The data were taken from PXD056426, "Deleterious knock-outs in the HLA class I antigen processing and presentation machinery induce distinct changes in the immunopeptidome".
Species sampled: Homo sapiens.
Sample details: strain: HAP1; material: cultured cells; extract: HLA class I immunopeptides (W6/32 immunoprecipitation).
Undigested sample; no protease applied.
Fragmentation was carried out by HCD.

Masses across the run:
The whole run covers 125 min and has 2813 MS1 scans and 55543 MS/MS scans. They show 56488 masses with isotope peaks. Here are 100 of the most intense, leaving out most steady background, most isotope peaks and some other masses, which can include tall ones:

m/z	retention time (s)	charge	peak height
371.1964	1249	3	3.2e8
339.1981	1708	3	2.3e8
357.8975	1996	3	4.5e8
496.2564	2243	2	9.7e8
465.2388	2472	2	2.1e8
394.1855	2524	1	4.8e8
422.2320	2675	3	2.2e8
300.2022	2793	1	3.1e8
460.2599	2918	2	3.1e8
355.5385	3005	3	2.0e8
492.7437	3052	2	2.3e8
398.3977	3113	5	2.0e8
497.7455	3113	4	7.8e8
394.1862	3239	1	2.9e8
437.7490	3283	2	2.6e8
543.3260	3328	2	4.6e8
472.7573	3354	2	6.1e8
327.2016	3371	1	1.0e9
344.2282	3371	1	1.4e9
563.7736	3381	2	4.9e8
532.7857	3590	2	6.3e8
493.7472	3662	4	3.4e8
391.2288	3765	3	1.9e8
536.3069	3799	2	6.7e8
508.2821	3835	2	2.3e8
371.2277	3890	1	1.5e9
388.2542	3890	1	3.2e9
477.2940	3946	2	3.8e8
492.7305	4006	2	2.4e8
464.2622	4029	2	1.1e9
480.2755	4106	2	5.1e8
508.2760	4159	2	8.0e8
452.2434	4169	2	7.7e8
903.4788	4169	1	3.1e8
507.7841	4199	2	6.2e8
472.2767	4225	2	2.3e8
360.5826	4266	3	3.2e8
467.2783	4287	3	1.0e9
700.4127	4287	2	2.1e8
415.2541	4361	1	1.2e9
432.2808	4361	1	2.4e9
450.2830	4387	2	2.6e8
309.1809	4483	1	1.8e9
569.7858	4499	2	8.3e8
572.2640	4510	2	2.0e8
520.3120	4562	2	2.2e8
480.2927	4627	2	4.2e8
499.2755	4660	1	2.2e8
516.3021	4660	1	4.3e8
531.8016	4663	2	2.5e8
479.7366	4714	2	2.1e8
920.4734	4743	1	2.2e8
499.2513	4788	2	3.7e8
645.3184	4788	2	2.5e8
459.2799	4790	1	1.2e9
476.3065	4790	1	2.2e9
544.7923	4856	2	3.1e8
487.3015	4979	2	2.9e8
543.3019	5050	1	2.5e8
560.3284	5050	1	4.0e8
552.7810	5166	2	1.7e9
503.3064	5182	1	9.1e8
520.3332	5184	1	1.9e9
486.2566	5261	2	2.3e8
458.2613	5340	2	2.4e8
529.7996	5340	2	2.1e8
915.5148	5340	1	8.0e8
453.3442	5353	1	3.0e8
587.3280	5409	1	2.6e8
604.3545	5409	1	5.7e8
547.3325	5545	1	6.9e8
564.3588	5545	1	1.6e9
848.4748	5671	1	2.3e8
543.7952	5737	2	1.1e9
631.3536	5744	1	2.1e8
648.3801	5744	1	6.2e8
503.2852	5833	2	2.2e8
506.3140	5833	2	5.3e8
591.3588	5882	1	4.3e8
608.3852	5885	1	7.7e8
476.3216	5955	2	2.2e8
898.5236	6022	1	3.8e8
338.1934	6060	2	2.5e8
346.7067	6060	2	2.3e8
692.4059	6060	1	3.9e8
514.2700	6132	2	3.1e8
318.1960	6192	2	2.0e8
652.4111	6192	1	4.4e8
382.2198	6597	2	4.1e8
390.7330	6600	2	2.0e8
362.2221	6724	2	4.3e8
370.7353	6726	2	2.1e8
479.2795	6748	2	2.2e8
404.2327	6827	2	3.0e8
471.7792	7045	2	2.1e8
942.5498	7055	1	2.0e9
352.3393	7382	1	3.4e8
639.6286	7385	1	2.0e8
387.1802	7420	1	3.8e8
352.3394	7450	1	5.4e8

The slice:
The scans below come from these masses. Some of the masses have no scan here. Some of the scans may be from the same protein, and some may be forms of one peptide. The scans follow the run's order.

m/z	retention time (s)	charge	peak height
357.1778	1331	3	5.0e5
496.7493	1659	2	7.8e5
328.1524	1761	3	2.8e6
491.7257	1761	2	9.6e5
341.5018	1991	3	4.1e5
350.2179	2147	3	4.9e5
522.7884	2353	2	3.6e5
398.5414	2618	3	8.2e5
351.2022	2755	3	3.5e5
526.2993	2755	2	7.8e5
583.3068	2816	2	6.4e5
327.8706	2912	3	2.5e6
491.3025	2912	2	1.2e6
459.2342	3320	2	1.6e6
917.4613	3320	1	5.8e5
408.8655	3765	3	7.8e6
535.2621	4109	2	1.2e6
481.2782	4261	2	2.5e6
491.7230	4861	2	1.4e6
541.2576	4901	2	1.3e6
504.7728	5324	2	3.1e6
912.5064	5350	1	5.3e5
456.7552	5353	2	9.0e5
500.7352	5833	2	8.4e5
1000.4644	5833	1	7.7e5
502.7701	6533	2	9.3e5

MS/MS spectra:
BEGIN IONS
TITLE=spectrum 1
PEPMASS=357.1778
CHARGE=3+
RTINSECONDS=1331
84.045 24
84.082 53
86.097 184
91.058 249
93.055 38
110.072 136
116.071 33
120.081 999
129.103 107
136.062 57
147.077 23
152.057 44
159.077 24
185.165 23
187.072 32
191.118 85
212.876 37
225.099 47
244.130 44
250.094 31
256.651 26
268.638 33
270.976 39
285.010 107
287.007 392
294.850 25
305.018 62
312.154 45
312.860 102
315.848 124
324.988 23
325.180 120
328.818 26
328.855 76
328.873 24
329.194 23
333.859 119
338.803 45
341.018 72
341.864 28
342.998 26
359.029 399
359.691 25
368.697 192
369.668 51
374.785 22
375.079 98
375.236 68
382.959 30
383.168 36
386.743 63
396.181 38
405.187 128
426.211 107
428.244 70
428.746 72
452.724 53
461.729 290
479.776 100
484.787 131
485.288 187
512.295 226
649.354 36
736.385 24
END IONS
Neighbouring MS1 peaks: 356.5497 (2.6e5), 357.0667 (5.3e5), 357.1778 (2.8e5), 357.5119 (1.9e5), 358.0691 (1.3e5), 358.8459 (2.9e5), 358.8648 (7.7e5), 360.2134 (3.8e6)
Hits: {"FADSHHRSI": 0.99}
From: Homeobox protein SIX3 (SIX3, O95343)
Assigned peaks:
ion	m/z
y3	375.236
y4	512.295
y4++	256.651
y5	649.354
y5++	325.180
y6	736.385
y6++	368.697
y7++	426.211
y8++	461.729
y6-H2O++	359.691
y8-H2O++	452.724
a2	191.118
int. AD-CO	159.077
int. AD	187.072
int. SH	225.099
immonium L/I	86.097
immonium H	110.072
immonium F	120.081

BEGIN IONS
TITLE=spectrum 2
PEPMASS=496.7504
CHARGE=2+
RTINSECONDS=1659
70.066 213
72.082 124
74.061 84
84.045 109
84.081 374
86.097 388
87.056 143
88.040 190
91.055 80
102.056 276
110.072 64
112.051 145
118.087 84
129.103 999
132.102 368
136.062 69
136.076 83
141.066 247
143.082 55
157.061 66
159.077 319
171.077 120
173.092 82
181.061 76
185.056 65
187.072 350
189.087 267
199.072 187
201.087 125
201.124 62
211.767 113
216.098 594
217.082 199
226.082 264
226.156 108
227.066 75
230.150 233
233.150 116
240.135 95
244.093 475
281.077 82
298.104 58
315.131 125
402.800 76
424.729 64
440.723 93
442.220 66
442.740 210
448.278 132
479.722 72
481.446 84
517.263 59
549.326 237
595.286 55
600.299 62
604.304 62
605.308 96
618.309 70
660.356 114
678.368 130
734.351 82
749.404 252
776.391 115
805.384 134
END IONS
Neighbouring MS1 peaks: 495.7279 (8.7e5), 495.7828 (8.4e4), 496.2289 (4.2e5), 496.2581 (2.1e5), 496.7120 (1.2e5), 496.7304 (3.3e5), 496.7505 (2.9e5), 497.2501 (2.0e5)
Hits: {"NEAETKSTL": 0.99}
From: Kinesin heavy chain isoform 5C (KIF5C, O60282)
Assigned peaks:
ion	m/z
y1	132.102
y2	233.150
y4	448.278
y5	549.326
y6	678.368
y7	749.404
b2	244.093
b3	315.131
y6-H2O	660.356
b2-H2O	226.082
b2-NH3	227.066
b3-NH3	298.104
a1	87.056
a2	216.098
immonium T	74.061
immonium E-H2O	84.045
immonium K-NH3	84.081
immonium L/I	86.097
immonium E	102.056

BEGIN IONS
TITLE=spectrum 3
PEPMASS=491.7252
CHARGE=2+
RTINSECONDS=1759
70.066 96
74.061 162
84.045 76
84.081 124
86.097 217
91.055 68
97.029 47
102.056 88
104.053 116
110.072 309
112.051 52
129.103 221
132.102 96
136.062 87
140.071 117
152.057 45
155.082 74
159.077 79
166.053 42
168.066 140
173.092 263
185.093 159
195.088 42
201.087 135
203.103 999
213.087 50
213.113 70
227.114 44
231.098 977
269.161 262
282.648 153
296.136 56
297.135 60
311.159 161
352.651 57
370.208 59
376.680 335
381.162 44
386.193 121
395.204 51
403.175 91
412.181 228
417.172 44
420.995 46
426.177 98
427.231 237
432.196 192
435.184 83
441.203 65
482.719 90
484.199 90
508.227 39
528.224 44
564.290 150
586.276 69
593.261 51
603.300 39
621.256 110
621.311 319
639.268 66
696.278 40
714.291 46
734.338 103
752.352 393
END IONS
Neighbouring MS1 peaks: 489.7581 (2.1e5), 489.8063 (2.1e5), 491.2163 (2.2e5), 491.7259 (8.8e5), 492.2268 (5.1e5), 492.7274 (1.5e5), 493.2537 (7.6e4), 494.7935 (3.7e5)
Hits: {"TEMGHGTHL": 0.99}
From: Peroxisomal acyl-coenzyme A oxidase 1 (ACOX1, Q15067)
Assigned peaks:
ion	m/z
y1	132.102
y2	269.161
y3	370.208
y4	427.231
y5	564.290
y5++	282.648
y6	621.311
y6++	311.159
y7	752.352
y7++	376.680
y8++	441.203
b2	231.098
b7	714.291
b8++	426.177
y6-H2O	603.300
y7-H2O	734.338
y8-H2O++	432.196
b2-H2O	213.087
b7-H2O	696.278
b8-H2O++	417.172
a1	74.061
a2	203.103
precursor-H2O++	482.719
int. GT	159.077
int. GH	195.088
int. HGT	296.136
immonium E-H2O	84.045
immonium L/I	86.097
immonium E	102.056
immonium M	104.053
immonium H	110.072

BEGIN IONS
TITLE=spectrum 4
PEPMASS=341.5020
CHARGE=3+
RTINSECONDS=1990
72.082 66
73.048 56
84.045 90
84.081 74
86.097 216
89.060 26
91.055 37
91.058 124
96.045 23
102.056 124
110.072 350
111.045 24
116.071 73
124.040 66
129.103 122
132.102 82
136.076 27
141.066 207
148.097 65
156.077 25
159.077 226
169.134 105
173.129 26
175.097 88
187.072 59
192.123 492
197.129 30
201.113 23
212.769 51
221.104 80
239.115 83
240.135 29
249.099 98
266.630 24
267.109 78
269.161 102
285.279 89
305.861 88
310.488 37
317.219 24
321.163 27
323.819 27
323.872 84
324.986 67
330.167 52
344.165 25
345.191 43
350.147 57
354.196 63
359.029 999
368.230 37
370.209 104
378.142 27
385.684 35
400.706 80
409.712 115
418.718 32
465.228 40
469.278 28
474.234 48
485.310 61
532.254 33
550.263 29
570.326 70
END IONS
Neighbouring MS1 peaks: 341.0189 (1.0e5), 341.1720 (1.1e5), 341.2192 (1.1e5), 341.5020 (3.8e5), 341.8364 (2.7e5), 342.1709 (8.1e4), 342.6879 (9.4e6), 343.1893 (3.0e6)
Hits: {"GEEHTVTHL": 0.99}
From: Tyrosine-protein phosphatase non-receptor type 3 (PTPN3, P26045)
Assigned peaks:
ion	m/z
y1	132.102
y2	269.161
y3	370.209
y4	469.278
y5	570.326
y6++	354.196
y7++	418.718
b2	187.072
y6-H2O++	345.191
y7-H2O++	409.712
y8-H2O++	474.234
a2	159.077
immonium V	72.082
immonium E-H2O	84.045
immonium L/I	86.097
immonium E	102.056
immonium H	110.072

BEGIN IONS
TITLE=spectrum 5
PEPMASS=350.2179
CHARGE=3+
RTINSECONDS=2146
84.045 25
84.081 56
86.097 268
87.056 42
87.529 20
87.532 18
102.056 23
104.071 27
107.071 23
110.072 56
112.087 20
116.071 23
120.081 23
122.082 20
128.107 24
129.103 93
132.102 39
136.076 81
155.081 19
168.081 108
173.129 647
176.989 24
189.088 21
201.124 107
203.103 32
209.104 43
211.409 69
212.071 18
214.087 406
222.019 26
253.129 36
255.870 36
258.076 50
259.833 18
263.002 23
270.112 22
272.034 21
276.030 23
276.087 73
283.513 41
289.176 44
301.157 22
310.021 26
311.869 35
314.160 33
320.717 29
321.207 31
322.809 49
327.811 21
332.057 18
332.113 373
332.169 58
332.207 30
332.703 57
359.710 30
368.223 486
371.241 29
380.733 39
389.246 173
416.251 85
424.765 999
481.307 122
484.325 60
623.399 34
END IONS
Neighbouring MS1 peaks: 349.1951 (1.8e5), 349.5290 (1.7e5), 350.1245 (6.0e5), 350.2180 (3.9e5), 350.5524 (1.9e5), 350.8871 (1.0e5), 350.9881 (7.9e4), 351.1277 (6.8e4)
Hits: {"SLAHRPVRL": 0.99}
From: Calcium uptake protein 2, mitochondrial (MICU2, Q8IYU8)
Assigned peaks:
ion	m/z
y1	132.102
y4	484.325
y5++	320.717
y6++	389.246
y6+++	259.833
y7++	424.765
y7+++	283.513
y8++	481.307
y8+++	321.207
b2	201.124
y5-NH3	623.399
y6-NH3++	380.733
y7-NH3++	416.251
a2	173.129
int. AH	209.104
immonium L/I	86.097
immonium H	110.072
immonium R-NH3	112.087

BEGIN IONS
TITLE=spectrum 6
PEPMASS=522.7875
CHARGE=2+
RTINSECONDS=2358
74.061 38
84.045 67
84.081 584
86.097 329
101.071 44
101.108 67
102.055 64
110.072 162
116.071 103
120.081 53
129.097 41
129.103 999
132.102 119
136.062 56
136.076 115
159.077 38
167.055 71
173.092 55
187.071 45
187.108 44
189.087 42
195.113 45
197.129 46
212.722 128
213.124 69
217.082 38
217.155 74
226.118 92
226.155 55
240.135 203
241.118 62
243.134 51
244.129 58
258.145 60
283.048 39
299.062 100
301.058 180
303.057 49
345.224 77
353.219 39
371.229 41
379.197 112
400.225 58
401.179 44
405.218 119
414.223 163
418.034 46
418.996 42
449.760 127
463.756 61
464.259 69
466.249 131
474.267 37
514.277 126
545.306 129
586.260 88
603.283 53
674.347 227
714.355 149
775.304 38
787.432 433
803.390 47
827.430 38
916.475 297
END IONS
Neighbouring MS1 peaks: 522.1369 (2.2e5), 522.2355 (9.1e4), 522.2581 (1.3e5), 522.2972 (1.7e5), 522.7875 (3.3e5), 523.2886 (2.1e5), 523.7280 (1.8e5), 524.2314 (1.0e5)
Hits: {"KELEAEGRL": 0.99}
From: Intraflagellar transport protein 172 homolog (IFT172, Q9UG01)
Assigned peaks:
ion	m/z
y1	132.102
y3	345.224
y4	474.267
y5	545.306
y6	674.347
y7	787.432
y8	916.475
b2	258.145
b3	371.229
b2-H2O	240.135
b2-NH3	241.118
b3-H2O	353.219
a1	101.108
precursor-NH3++	514.277
immonium E-H2O	84.045
immonium K-NH3	84.081
immonium L/I	86.097
immonium E	102.055

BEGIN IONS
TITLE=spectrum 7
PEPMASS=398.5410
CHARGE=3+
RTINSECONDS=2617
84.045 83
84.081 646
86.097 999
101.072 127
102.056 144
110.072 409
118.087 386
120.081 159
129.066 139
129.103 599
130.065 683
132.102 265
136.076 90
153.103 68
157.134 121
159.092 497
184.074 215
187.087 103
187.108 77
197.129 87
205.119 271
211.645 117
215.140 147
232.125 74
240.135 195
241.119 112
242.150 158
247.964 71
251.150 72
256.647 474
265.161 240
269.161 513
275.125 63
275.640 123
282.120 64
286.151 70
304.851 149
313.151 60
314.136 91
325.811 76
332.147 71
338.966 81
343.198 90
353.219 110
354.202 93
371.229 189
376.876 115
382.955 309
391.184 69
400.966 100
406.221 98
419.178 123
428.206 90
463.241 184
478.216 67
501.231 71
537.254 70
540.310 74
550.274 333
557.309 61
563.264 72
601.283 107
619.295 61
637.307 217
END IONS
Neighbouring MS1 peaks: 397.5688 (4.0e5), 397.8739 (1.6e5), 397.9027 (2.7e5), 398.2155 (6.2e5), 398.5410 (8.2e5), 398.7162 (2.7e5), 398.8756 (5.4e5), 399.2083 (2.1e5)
Hits: {"KELWSSGHHL": 0.99}
From: WD repeat-containing protein 55 (WDR55, Q9H6Y2)
Assigned peaks:
ion	m/z
y1	132.102
y2	269.161
y3	406.221
y4	463.241
y4++	232.125
y5	550.274
y5++	275.640
y6	637.307
b3	371.229
b4	557.309
y2-H2O	251.150
y6-H2O	619.295
b2-H2O	240.135
b2-NH3	241.119
b3-H2O	353.219
b3-NH3	354.202
int. SGH	282.120
int. GHH	332.147
int. SGHH	419.178
immonium E-H2O	84.045
immonium K-NH3	84.081
immonium L/I	86.097
immonium E	102.056
immonium H	110.072
immonium W	159.092

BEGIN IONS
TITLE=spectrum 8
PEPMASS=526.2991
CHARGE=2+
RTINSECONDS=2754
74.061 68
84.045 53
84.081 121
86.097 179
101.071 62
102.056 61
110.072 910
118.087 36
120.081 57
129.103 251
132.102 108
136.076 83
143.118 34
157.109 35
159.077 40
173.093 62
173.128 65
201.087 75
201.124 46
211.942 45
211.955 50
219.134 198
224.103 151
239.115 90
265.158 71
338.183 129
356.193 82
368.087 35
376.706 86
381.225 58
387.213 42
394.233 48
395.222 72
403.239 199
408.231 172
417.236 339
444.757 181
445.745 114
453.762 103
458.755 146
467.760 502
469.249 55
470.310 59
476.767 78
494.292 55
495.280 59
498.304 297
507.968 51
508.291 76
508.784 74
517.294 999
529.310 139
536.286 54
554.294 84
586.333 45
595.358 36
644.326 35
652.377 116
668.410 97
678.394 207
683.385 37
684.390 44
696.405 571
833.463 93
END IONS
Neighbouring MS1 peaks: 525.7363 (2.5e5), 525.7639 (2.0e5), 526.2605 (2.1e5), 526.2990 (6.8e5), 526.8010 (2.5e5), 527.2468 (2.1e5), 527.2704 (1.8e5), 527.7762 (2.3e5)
Hits: {"REVIPTHTV": 0.99}
From: Transcriptional adapter 1 (TADA1, Q96BN2)
Assigned peaks:
ion	m/z
y1	118.087
y2	219.134
y3	356.193
y5	554.294
b4	498.304
b5	595.358
b6	696.405
b7	833.463
b7++	417.236
b8++	467.760
y2-H2O	201.124
y3-H2O	338.183
y5-H2O	536.286
b6-H2O	678.394
b7-H2O++	408.231
b8-H2O++	458.755
a4	470.310
a6	668.410
precursor-H2O++	517.294
int. TH	239.115
immonium T	74.061
immonium E-H2O	84.045
immonium L/I	86.097
immonium E	102.056
immonium H	110.072

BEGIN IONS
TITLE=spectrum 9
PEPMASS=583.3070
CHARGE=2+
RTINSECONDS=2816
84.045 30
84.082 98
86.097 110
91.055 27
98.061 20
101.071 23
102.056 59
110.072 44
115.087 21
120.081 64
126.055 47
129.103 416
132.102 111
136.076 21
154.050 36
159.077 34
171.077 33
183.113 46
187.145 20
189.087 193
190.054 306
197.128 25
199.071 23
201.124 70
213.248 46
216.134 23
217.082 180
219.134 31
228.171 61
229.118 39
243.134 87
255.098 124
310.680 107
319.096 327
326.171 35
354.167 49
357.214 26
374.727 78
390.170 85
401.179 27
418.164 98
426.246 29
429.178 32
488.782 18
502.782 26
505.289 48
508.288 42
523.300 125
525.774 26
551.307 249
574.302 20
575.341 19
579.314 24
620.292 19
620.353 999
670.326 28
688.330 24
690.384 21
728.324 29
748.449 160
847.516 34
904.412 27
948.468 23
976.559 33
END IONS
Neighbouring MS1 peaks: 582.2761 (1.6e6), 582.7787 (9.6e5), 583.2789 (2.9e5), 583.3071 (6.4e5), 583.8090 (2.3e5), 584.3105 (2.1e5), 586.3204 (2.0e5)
Hits: {"[+42.0106]-M[+15.9949]EVKPPPGRP": 0.99}
From: Heterogeneous nuclear ribonucleoprotein A3 (HNRNPA3, P51991)
Assigned peaks:
ion	m/z
y4	426.246
y5	523.300
y6	620.353
y6++	310.680
y7	748.449
y7++	374.727
y8	847.516
y9	976.559
y9++	488.782
b1	190.054
b2	319.096
b3	418.164
b9++	525.774
y1-H2O	98.061
b2-CH4SO	255.098
b3-CH4SO	354.167
b5-CH4SO	579.314
a3	390.170
precursor-CH4SO++	551.307
precursor-H2O++	574.302
int. EV-CO	201.124
int. VK	228.171
int. EV	229.118
int. EVK	357.214
int. PPPGR	505.289
immonium E-H2O	84.045
immonium K-NH3	84.082
immonium E	102.056

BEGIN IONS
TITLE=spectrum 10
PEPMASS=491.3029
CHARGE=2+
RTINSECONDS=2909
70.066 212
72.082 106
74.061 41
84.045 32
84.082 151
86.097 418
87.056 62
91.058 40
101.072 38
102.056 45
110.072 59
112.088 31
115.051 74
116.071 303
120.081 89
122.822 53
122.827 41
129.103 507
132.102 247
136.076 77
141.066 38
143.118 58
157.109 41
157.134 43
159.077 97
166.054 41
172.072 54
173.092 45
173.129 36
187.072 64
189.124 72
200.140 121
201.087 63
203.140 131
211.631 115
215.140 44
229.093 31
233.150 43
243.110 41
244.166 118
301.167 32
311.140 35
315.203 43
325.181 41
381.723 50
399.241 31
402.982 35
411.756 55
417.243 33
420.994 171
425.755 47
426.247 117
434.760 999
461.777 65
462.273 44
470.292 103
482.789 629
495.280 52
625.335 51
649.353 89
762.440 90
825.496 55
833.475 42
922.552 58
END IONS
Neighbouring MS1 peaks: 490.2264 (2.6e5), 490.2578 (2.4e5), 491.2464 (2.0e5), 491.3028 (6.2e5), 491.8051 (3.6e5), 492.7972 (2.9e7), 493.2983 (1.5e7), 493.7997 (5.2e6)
Hits: {"RAQRPGLAL": 0.99}
From: Intraflagellar transport protein 172 homolog (IFT172, Q9UG01)
Assigned peaks:
ion	m/z
y1	132.102
y2	203.140
y8	825.496
b8++	425.755
b4-NH3	495.280
b6-NH3	649.353
b6-NH3++	325.181
b7-NH3	762.440
b7-NH3++	381.723
b8-NH3	833.475
b8-NH3++	417.243
precursor-NH3++	482.789
immonium P	70.066
immonium Q-NH3	84.045
immonium L/I	86.097
immonium Q	101.072
immonium R-NH3	112.088

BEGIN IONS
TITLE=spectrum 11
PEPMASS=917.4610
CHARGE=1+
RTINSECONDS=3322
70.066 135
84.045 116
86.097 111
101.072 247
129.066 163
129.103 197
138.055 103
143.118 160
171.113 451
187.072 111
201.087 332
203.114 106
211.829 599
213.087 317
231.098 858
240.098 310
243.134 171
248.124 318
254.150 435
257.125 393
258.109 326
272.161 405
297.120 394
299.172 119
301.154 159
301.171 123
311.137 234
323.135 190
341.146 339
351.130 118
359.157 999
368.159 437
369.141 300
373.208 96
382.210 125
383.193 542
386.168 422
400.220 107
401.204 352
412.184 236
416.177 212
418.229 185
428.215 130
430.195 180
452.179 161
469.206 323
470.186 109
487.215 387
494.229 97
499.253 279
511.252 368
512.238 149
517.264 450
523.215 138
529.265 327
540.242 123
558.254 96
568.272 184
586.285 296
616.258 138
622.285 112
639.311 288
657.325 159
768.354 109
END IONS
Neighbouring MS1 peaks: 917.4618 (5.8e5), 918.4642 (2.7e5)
Hits: {"AVTEQGAEL": 0.99}
From: 14-3-3 protein theta (YWHAQ, P27348)
Assigned peaks:
ion	m/z
y5	517.264
b2	171.113
b3	272.161
b4	401.204
b5	529.265
b6	586.285
b7	657.325
y2-H2O	243.134
y5-H2O	499.253
b4-H2O	383.193
b5-H2O	511.252
b5-NH3	512.238
b6-H2O	568.272
b7-H2O	639.311
b8-H2O	768.354
a2	143.118
a4	373.208
int. GAE-H2O	240.098
int. QGA	257.125
int. GAE	258.109
int. TEQ-H2O	341.146
int. TEQ	359.157
int. EQGA	386.168
int. TEQG	416.177
immonium E-H2O	84.045
immonium L/I	86.097
immonium Q	101.072

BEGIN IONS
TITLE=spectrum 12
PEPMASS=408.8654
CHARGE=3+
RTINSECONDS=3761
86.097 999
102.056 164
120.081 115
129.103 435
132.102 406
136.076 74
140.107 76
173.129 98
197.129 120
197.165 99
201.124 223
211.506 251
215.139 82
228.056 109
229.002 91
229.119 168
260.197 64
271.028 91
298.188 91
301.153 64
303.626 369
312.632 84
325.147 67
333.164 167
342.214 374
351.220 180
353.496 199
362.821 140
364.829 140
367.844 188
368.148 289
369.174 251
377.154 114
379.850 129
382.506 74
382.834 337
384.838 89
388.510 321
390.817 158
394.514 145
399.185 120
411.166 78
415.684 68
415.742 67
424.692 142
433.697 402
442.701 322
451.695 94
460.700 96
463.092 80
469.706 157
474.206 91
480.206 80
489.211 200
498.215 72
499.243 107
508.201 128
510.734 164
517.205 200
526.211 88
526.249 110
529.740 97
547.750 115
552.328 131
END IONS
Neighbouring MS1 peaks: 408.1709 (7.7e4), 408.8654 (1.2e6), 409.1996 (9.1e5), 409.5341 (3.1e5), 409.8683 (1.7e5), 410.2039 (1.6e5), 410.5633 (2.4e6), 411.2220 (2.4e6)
Hits: no reliable match

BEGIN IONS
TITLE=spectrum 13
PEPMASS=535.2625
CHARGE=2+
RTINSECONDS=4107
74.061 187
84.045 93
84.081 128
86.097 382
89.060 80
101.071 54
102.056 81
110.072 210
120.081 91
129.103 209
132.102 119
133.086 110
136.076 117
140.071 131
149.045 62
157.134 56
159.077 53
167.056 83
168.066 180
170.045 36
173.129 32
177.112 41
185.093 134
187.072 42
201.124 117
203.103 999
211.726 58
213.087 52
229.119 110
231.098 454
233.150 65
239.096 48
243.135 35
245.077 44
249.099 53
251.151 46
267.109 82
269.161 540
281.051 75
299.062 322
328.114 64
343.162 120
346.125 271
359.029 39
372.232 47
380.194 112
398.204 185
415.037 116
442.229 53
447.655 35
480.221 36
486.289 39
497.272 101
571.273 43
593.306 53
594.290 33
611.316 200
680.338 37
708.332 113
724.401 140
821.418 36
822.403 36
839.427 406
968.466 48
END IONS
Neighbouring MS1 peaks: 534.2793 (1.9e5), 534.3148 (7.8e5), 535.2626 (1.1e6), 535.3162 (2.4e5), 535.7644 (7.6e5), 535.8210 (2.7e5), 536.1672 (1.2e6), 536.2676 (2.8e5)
Hits: {"TEDLNVEHL": 0.99}
From: E3 ubiquitin-protein ligase UBR4 (UBR4, Q5T4S7)
Assigned peaks:
ion	m/z
y1	132.102
y2	269.161
y3	398.204
y4	497.272
y5	611.316
y6	724.401
y7	839.427
y8	968.466
b2	231.098
b3	346.125
y2-H2O	251.151
y3-H2O	380.194
y5-H2O	593.306
y5-NH3	594.290
y7-H2O	821.418
y7-NH3	822.403
b2-H2O	213.087
b3-H2O	328.114
a1	74.061
a2	203.103
int. DL-CO	201.124
int. DL	229.119
int. ED	245.077
int. EH-H2O	249.099
int. EH	267.109
int. DLN	343.162
int. DLNV	442.229
int. NVEH	480.221
immonium E-H2O	84.045
immonium L/I	86.097
immonium E	102.056
immonium H	110.072

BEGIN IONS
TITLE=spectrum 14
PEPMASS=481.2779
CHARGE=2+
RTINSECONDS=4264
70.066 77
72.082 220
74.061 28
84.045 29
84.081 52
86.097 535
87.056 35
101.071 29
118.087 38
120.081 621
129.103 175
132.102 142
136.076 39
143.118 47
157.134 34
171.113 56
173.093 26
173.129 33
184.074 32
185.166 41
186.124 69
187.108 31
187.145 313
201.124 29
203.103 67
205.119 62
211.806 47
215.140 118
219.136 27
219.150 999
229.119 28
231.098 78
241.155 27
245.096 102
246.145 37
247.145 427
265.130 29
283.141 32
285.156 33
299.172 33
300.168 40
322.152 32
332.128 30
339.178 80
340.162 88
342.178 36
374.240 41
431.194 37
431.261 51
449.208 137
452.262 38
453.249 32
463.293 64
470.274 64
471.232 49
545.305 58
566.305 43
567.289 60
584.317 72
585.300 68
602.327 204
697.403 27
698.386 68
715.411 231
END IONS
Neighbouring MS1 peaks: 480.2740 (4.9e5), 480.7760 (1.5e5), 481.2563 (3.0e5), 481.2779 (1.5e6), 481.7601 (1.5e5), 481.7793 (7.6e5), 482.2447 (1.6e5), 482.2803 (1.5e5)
Hits: {"FVIGNGKNL": 0.99}
From: Sterol-4-alpha-carboxylate 3-dehydrogenase, decarboxylating (NSDHL, Q15738)
Assigned peaks:
ion	m/z
y1	132.102
y2	246.145
y3	374.240
y4	431.261
y5	545.305
y6	602.327
y7	715.411
b2	247.145
y2-NH3	229.119
y6-NH3	585.300
a2	219.150
int. IG-CO	143.118
int. IG	171.113
int. GK	186.124
int. IGN	285.156
int. NGK	300.168
int. IGNG	342.178
immonium V	72.082
immonium K-NH3	84.081
immonium L/I	86.097
immonium N	87.056
immonium F	120.081

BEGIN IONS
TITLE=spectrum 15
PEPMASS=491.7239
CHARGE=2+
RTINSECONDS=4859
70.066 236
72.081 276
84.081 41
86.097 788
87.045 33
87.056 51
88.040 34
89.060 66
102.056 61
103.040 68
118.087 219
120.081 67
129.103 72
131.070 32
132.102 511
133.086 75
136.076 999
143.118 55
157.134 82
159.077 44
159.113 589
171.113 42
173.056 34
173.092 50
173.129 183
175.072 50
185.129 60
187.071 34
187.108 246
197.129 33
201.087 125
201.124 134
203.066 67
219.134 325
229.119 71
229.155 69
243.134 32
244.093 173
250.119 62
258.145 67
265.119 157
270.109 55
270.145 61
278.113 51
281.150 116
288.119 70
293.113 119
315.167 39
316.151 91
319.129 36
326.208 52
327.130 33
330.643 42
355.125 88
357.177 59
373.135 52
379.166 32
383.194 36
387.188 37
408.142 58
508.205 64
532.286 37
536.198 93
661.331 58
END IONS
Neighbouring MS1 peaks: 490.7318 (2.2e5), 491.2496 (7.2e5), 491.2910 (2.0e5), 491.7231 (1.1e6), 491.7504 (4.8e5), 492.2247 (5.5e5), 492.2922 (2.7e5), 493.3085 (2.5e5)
Hits: {"YEDGALDSL": 0.98}
From: Interleukin-1 receptor-associated kinase 1 (IRAK1, P51617)
Assigned peaks:
ion	m/z
y1	132.102
y2	219.134
b2	293.113
b3	408.142
b5	536.198
y2-H2O	201.124
y3-H2O	316.151
a2	265.119
a5	508.205
int. AL-CO	157.134
int. DG	173.056
int. DS-CO	175.072
int. AL	185.129
int. DS	203.066
int. LD	229.119
int. DGA	244.093
int. DGAL	357.177
int. EDGA	373.135
int. ALDS	387.188
immonium L/I	86.097
immonium D	88.040
immonium E	102.056
immonium Y	136.076

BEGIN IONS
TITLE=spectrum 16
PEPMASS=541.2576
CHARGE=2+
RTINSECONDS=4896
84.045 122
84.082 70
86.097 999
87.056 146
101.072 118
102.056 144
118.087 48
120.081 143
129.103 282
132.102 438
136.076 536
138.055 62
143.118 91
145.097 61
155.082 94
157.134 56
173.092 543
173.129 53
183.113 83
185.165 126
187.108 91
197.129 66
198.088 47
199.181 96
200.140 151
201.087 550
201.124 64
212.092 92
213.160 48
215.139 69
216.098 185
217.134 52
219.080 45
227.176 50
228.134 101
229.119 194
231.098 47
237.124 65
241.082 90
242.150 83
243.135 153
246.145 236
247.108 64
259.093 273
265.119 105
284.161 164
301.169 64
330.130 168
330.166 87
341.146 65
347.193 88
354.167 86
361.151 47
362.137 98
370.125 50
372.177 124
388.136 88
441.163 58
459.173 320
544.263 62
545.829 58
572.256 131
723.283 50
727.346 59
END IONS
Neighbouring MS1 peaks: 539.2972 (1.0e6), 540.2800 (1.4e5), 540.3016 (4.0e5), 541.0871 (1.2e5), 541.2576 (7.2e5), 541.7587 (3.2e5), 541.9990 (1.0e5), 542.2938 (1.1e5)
Hits: {"AEEEIYTNL": 0.99}
From: Exocyst complex component 6B (EXOC6B, Q9Y2D4)
Assigned peaks:
ion	m/z
y1	132.102
y2	246.145
y3	347.193
b2	201.087
b3	330.130
b4	459.173
b5	572.256
y2-H2O	228.134
y2-NH3	229.119
y3-NH3	330.166
b4-H2O	441.163
a2	173.092
a5	544.263
int. TN-H2O	198.088
int. EI-CO	215.139
int. TN	216.098
int. EE-CO	231.098
int. YT-CO	237.124
int. EE-H2O	241.082
int. EI	243.135
int. YT-H2O	247.108
int. EE	259.093
int. YT	265.119
int. EEI-H2O	354.167
int. EEE-H2O	370.125
int. EEI	372.177
int. EEE	388.136
immonium E-H2O	84.045
immonium L/I	86.097
immonium N	87.056
immonium E	102.056
immonium Y	136.076

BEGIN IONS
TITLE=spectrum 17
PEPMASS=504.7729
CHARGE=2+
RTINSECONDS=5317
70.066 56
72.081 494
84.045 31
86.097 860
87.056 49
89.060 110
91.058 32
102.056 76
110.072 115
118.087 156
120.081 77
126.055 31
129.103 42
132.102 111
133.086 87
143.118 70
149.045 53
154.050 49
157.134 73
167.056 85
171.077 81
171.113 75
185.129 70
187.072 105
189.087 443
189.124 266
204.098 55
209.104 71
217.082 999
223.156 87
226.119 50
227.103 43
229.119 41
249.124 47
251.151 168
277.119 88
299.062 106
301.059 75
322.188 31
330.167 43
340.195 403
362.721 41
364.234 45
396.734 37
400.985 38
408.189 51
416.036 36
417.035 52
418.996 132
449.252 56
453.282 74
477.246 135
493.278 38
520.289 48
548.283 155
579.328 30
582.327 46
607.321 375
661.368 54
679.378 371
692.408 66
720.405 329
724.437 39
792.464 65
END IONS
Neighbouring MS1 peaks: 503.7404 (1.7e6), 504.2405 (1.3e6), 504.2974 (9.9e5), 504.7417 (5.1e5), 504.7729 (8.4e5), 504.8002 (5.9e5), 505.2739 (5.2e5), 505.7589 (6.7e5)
Hits: {"SELPELHAL": 0.99}
From: Peroxisomal acyl-coenzyme A oxidase 1 (ACOX1, Q15067)
Assigned peaks:
ion	m/z
y1	132.102
y3	340.195
y4	453.282
y5	582.327
y6	679.378
y7	792.464
y7++	396.734
b2	217.082
b3	330.167
y2-H2O	185.129
y3-H2O	322.188
y6-H2O	661.368
a2	189.087
int. HA	209.104
int. LH-CO	223.156
int. PE	227.103
int. LH	251.151
int. PELH	477.246
int. PELHA	548.283
immonium P	70.066
immonium E-H2O	84.045
immonium L/I	86.097
immonium E	102.056
immonium H	110.072

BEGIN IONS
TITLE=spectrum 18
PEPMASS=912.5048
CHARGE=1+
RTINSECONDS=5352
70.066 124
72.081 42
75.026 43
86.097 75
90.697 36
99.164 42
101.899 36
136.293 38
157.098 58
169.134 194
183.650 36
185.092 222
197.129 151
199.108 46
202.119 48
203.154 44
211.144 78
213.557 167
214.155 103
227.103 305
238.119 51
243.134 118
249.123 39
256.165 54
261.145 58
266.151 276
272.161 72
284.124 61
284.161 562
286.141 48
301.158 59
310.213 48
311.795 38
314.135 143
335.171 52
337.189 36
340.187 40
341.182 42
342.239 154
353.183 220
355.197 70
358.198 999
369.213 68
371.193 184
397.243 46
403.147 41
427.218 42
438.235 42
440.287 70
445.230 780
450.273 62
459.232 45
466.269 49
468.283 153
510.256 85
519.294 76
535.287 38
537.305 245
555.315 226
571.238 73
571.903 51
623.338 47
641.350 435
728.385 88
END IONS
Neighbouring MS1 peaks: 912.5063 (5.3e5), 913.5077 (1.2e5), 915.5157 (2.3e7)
Hits: {"LASPVSPEL": 0.99}
From: E3 ubiquitin-protein ligase UBR4 (UBR4, Q5T4S7)
Assigned peaks:
ion	m/z
y2	261.145
y3	358.198
y4	445.230
y6	641.350
y7	728.385
b3	272.161
b4	369.213
b5	468.283
b6	555.315
y2-H2O	243.134
y3-H2O	340.187
y4-H2O	427.218
y6-H2O	623.338
b5-H2O	450.273
b6-H2O	537.305
a5	440.287
int. SP-CO	157.098
int. PV-CO	169.134
int. SP	185.092
int. PV	197.129
int. PE-CO	199.108
int. PE	227.103
int. SPV-H2O	266.151
int. SPV	284.161
int. SPE	314.135
int. ASPV	355.197
int. SPVS	371.193
int. PVSPE	510.256
immonium P	70.066
immonium V	72.081
immonium L/I	86.097

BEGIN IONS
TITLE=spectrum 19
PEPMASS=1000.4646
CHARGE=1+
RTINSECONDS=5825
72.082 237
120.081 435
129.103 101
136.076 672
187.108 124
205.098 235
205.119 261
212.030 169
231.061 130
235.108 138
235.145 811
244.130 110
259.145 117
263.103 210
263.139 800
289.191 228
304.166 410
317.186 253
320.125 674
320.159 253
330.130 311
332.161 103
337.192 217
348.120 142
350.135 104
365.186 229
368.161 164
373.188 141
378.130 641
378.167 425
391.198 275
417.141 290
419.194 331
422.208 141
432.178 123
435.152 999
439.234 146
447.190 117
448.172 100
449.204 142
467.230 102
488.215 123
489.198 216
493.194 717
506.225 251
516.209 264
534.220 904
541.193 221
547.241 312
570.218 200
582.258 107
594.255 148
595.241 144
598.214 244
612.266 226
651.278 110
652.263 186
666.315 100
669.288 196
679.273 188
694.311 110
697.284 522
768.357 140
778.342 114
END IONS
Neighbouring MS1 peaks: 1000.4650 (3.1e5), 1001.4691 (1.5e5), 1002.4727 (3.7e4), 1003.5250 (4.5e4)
Hits: {"YVDDFGVSV": 0.99}
From: Exostosin-2 (EXT2, Q93063)
Assigned peaks:
ion	m/z
y2	205.119
b2	263.139
b3	378.167
b4	493.194
b6	697.284
y2-H2O	187.108
b6-H2O	679.273
b7-H2O	778.342
a2	235.145
a6	669.288
int. GVS	244.130
int. FGV	304.166
int. DFG	320.125
int. VDD	330.130
int. DDF	378.130
int. FGVS	391.198
int. DFGV	419.194
int. DDFG	435.152
immonium V	72.082
immonium F	120.081
immonium Y	136.076

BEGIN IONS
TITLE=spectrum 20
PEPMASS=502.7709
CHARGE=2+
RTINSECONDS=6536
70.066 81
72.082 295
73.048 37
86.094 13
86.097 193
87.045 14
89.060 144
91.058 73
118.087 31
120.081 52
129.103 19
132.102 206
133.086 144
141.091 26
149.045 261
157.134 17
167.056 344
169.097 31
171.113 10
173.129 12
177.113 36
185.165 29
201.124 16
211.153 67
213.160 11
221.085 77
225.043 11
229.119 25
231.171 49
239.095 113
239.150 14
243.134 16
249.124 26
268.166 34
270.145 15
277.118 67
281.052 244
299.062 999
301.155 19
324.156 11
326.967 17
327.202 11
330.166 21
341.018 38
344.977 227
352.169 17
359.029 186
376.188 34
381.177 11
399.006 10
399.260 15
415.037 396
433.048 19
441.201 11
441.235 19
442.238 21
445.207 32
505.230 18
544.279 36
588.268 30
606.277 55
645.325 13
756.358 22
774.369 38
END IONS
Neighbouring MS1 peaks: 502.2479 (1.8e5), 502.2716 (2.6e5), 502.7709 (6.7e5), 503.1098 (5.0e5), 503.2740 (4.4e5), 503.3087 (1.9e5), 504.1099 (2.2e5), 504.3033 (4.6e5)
Hits: {"FEVETPAVL": 0.99}
From: Cyclin-G-associated kinase (GAK, O14976)
Assigned peaks:
ion	m/z
y1	132.102
y2	231.171
y4	399.260
b2	277.118
b3	376.188
b4	505.230
b5	606.277
b7	774.369
y2-H2O	213.160
b5-H2O	588.268
b7-H2O	756.358
a2	249.124
int. PAV	268.166
int. TPA	270.145
int. VET	330.166
immonium P	70.066
immonium V	72.082
immonium L/I	86.097
immonium F	120.081

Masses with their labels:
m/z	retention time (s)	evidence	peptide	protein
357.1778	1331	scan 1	FADSHHRSI	SIX3
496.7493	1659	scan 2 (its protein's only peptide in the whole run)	NEAETKSTL	KIF5C (rests on one peptide)
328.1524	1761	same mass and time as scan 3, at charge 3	TEMGHGTHL	ACOX1
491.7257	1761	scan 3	TEMGHGTHL	ACOX1
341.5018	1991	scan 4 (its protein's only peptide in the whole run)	GEEHTVTHL	PTPN3 (rests on one peptide)
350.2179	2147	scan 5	SLAHRPVRL	MICU2
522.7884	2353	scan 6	KELEAEGRL	IFT172
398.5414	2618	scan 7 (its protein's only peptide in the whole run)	KELWSSGHHL	WDR55 (rests on one peptide)
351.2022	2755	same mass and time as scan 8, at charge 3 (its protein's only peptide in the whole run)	REVIPTHTV	TADA1 (rests on one peptide)
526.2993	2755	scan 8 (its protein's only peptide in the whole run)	REVIPTHTV	TADA1 (rests on one peptide)
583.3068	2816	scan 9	[+42.0106]-M[+15.9949]EVKPPPGRP	HNRNPA3
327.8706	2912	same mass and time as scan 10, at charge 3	RAQRPGLAL	IFT172
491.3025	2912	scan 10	RAQRPGLAL	IFT172
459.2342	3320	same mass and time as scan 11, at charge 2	AVTEQGAEL	YWHAQ
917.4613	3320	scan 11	AVTEQGAEL	YWHAQ
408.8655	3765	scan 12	not assigned	-
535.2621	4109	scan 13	TEDLNVEHL	UBR4
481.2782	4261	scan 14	FVIGNGKNL	NSDHL
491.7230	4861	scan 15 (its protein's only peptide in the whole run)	YEDGALDSL	IRAK1 (rests on one peptide)
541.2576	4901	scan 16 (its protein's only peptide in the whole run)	AEEEIYTNL	EXOC6B (rests on one peptide)
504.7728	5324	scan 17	SELPELHAL	ACOX1
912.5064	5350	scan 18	LASPVSPEL	UBR4
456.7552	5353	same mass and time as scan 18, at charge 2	LASPVSPEL	UBR4
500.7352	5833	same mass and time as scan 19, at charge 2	YVDDFGVSV	EXT2
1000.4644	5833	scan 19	YVDDFGVSV	EXT2
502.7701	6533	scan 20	FEVETPAVL	GAK

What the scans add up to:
- Scans 3 and 17: 2 peptides of Peroxisomal acyl-coenzyme A oxidase 1 (ACOX1, Q15067). These scans cover residues 139-147 and 365-373 of its 660 residues.
- Scans 6 and 10: 2 peptides of Intraflagellar transport protein 172 homolog (IFT172, Q9UG01). These scans cover residues 1037-1045 and 1225-1233 of its 1749 residues.
- Scans 13 and 18: 2 peptides of E3 ubiquitin-protein ligase UBR4 (UBR4, Q5T4S7). These scans cover residues 176-184 and 803-811 of its 5183 residues.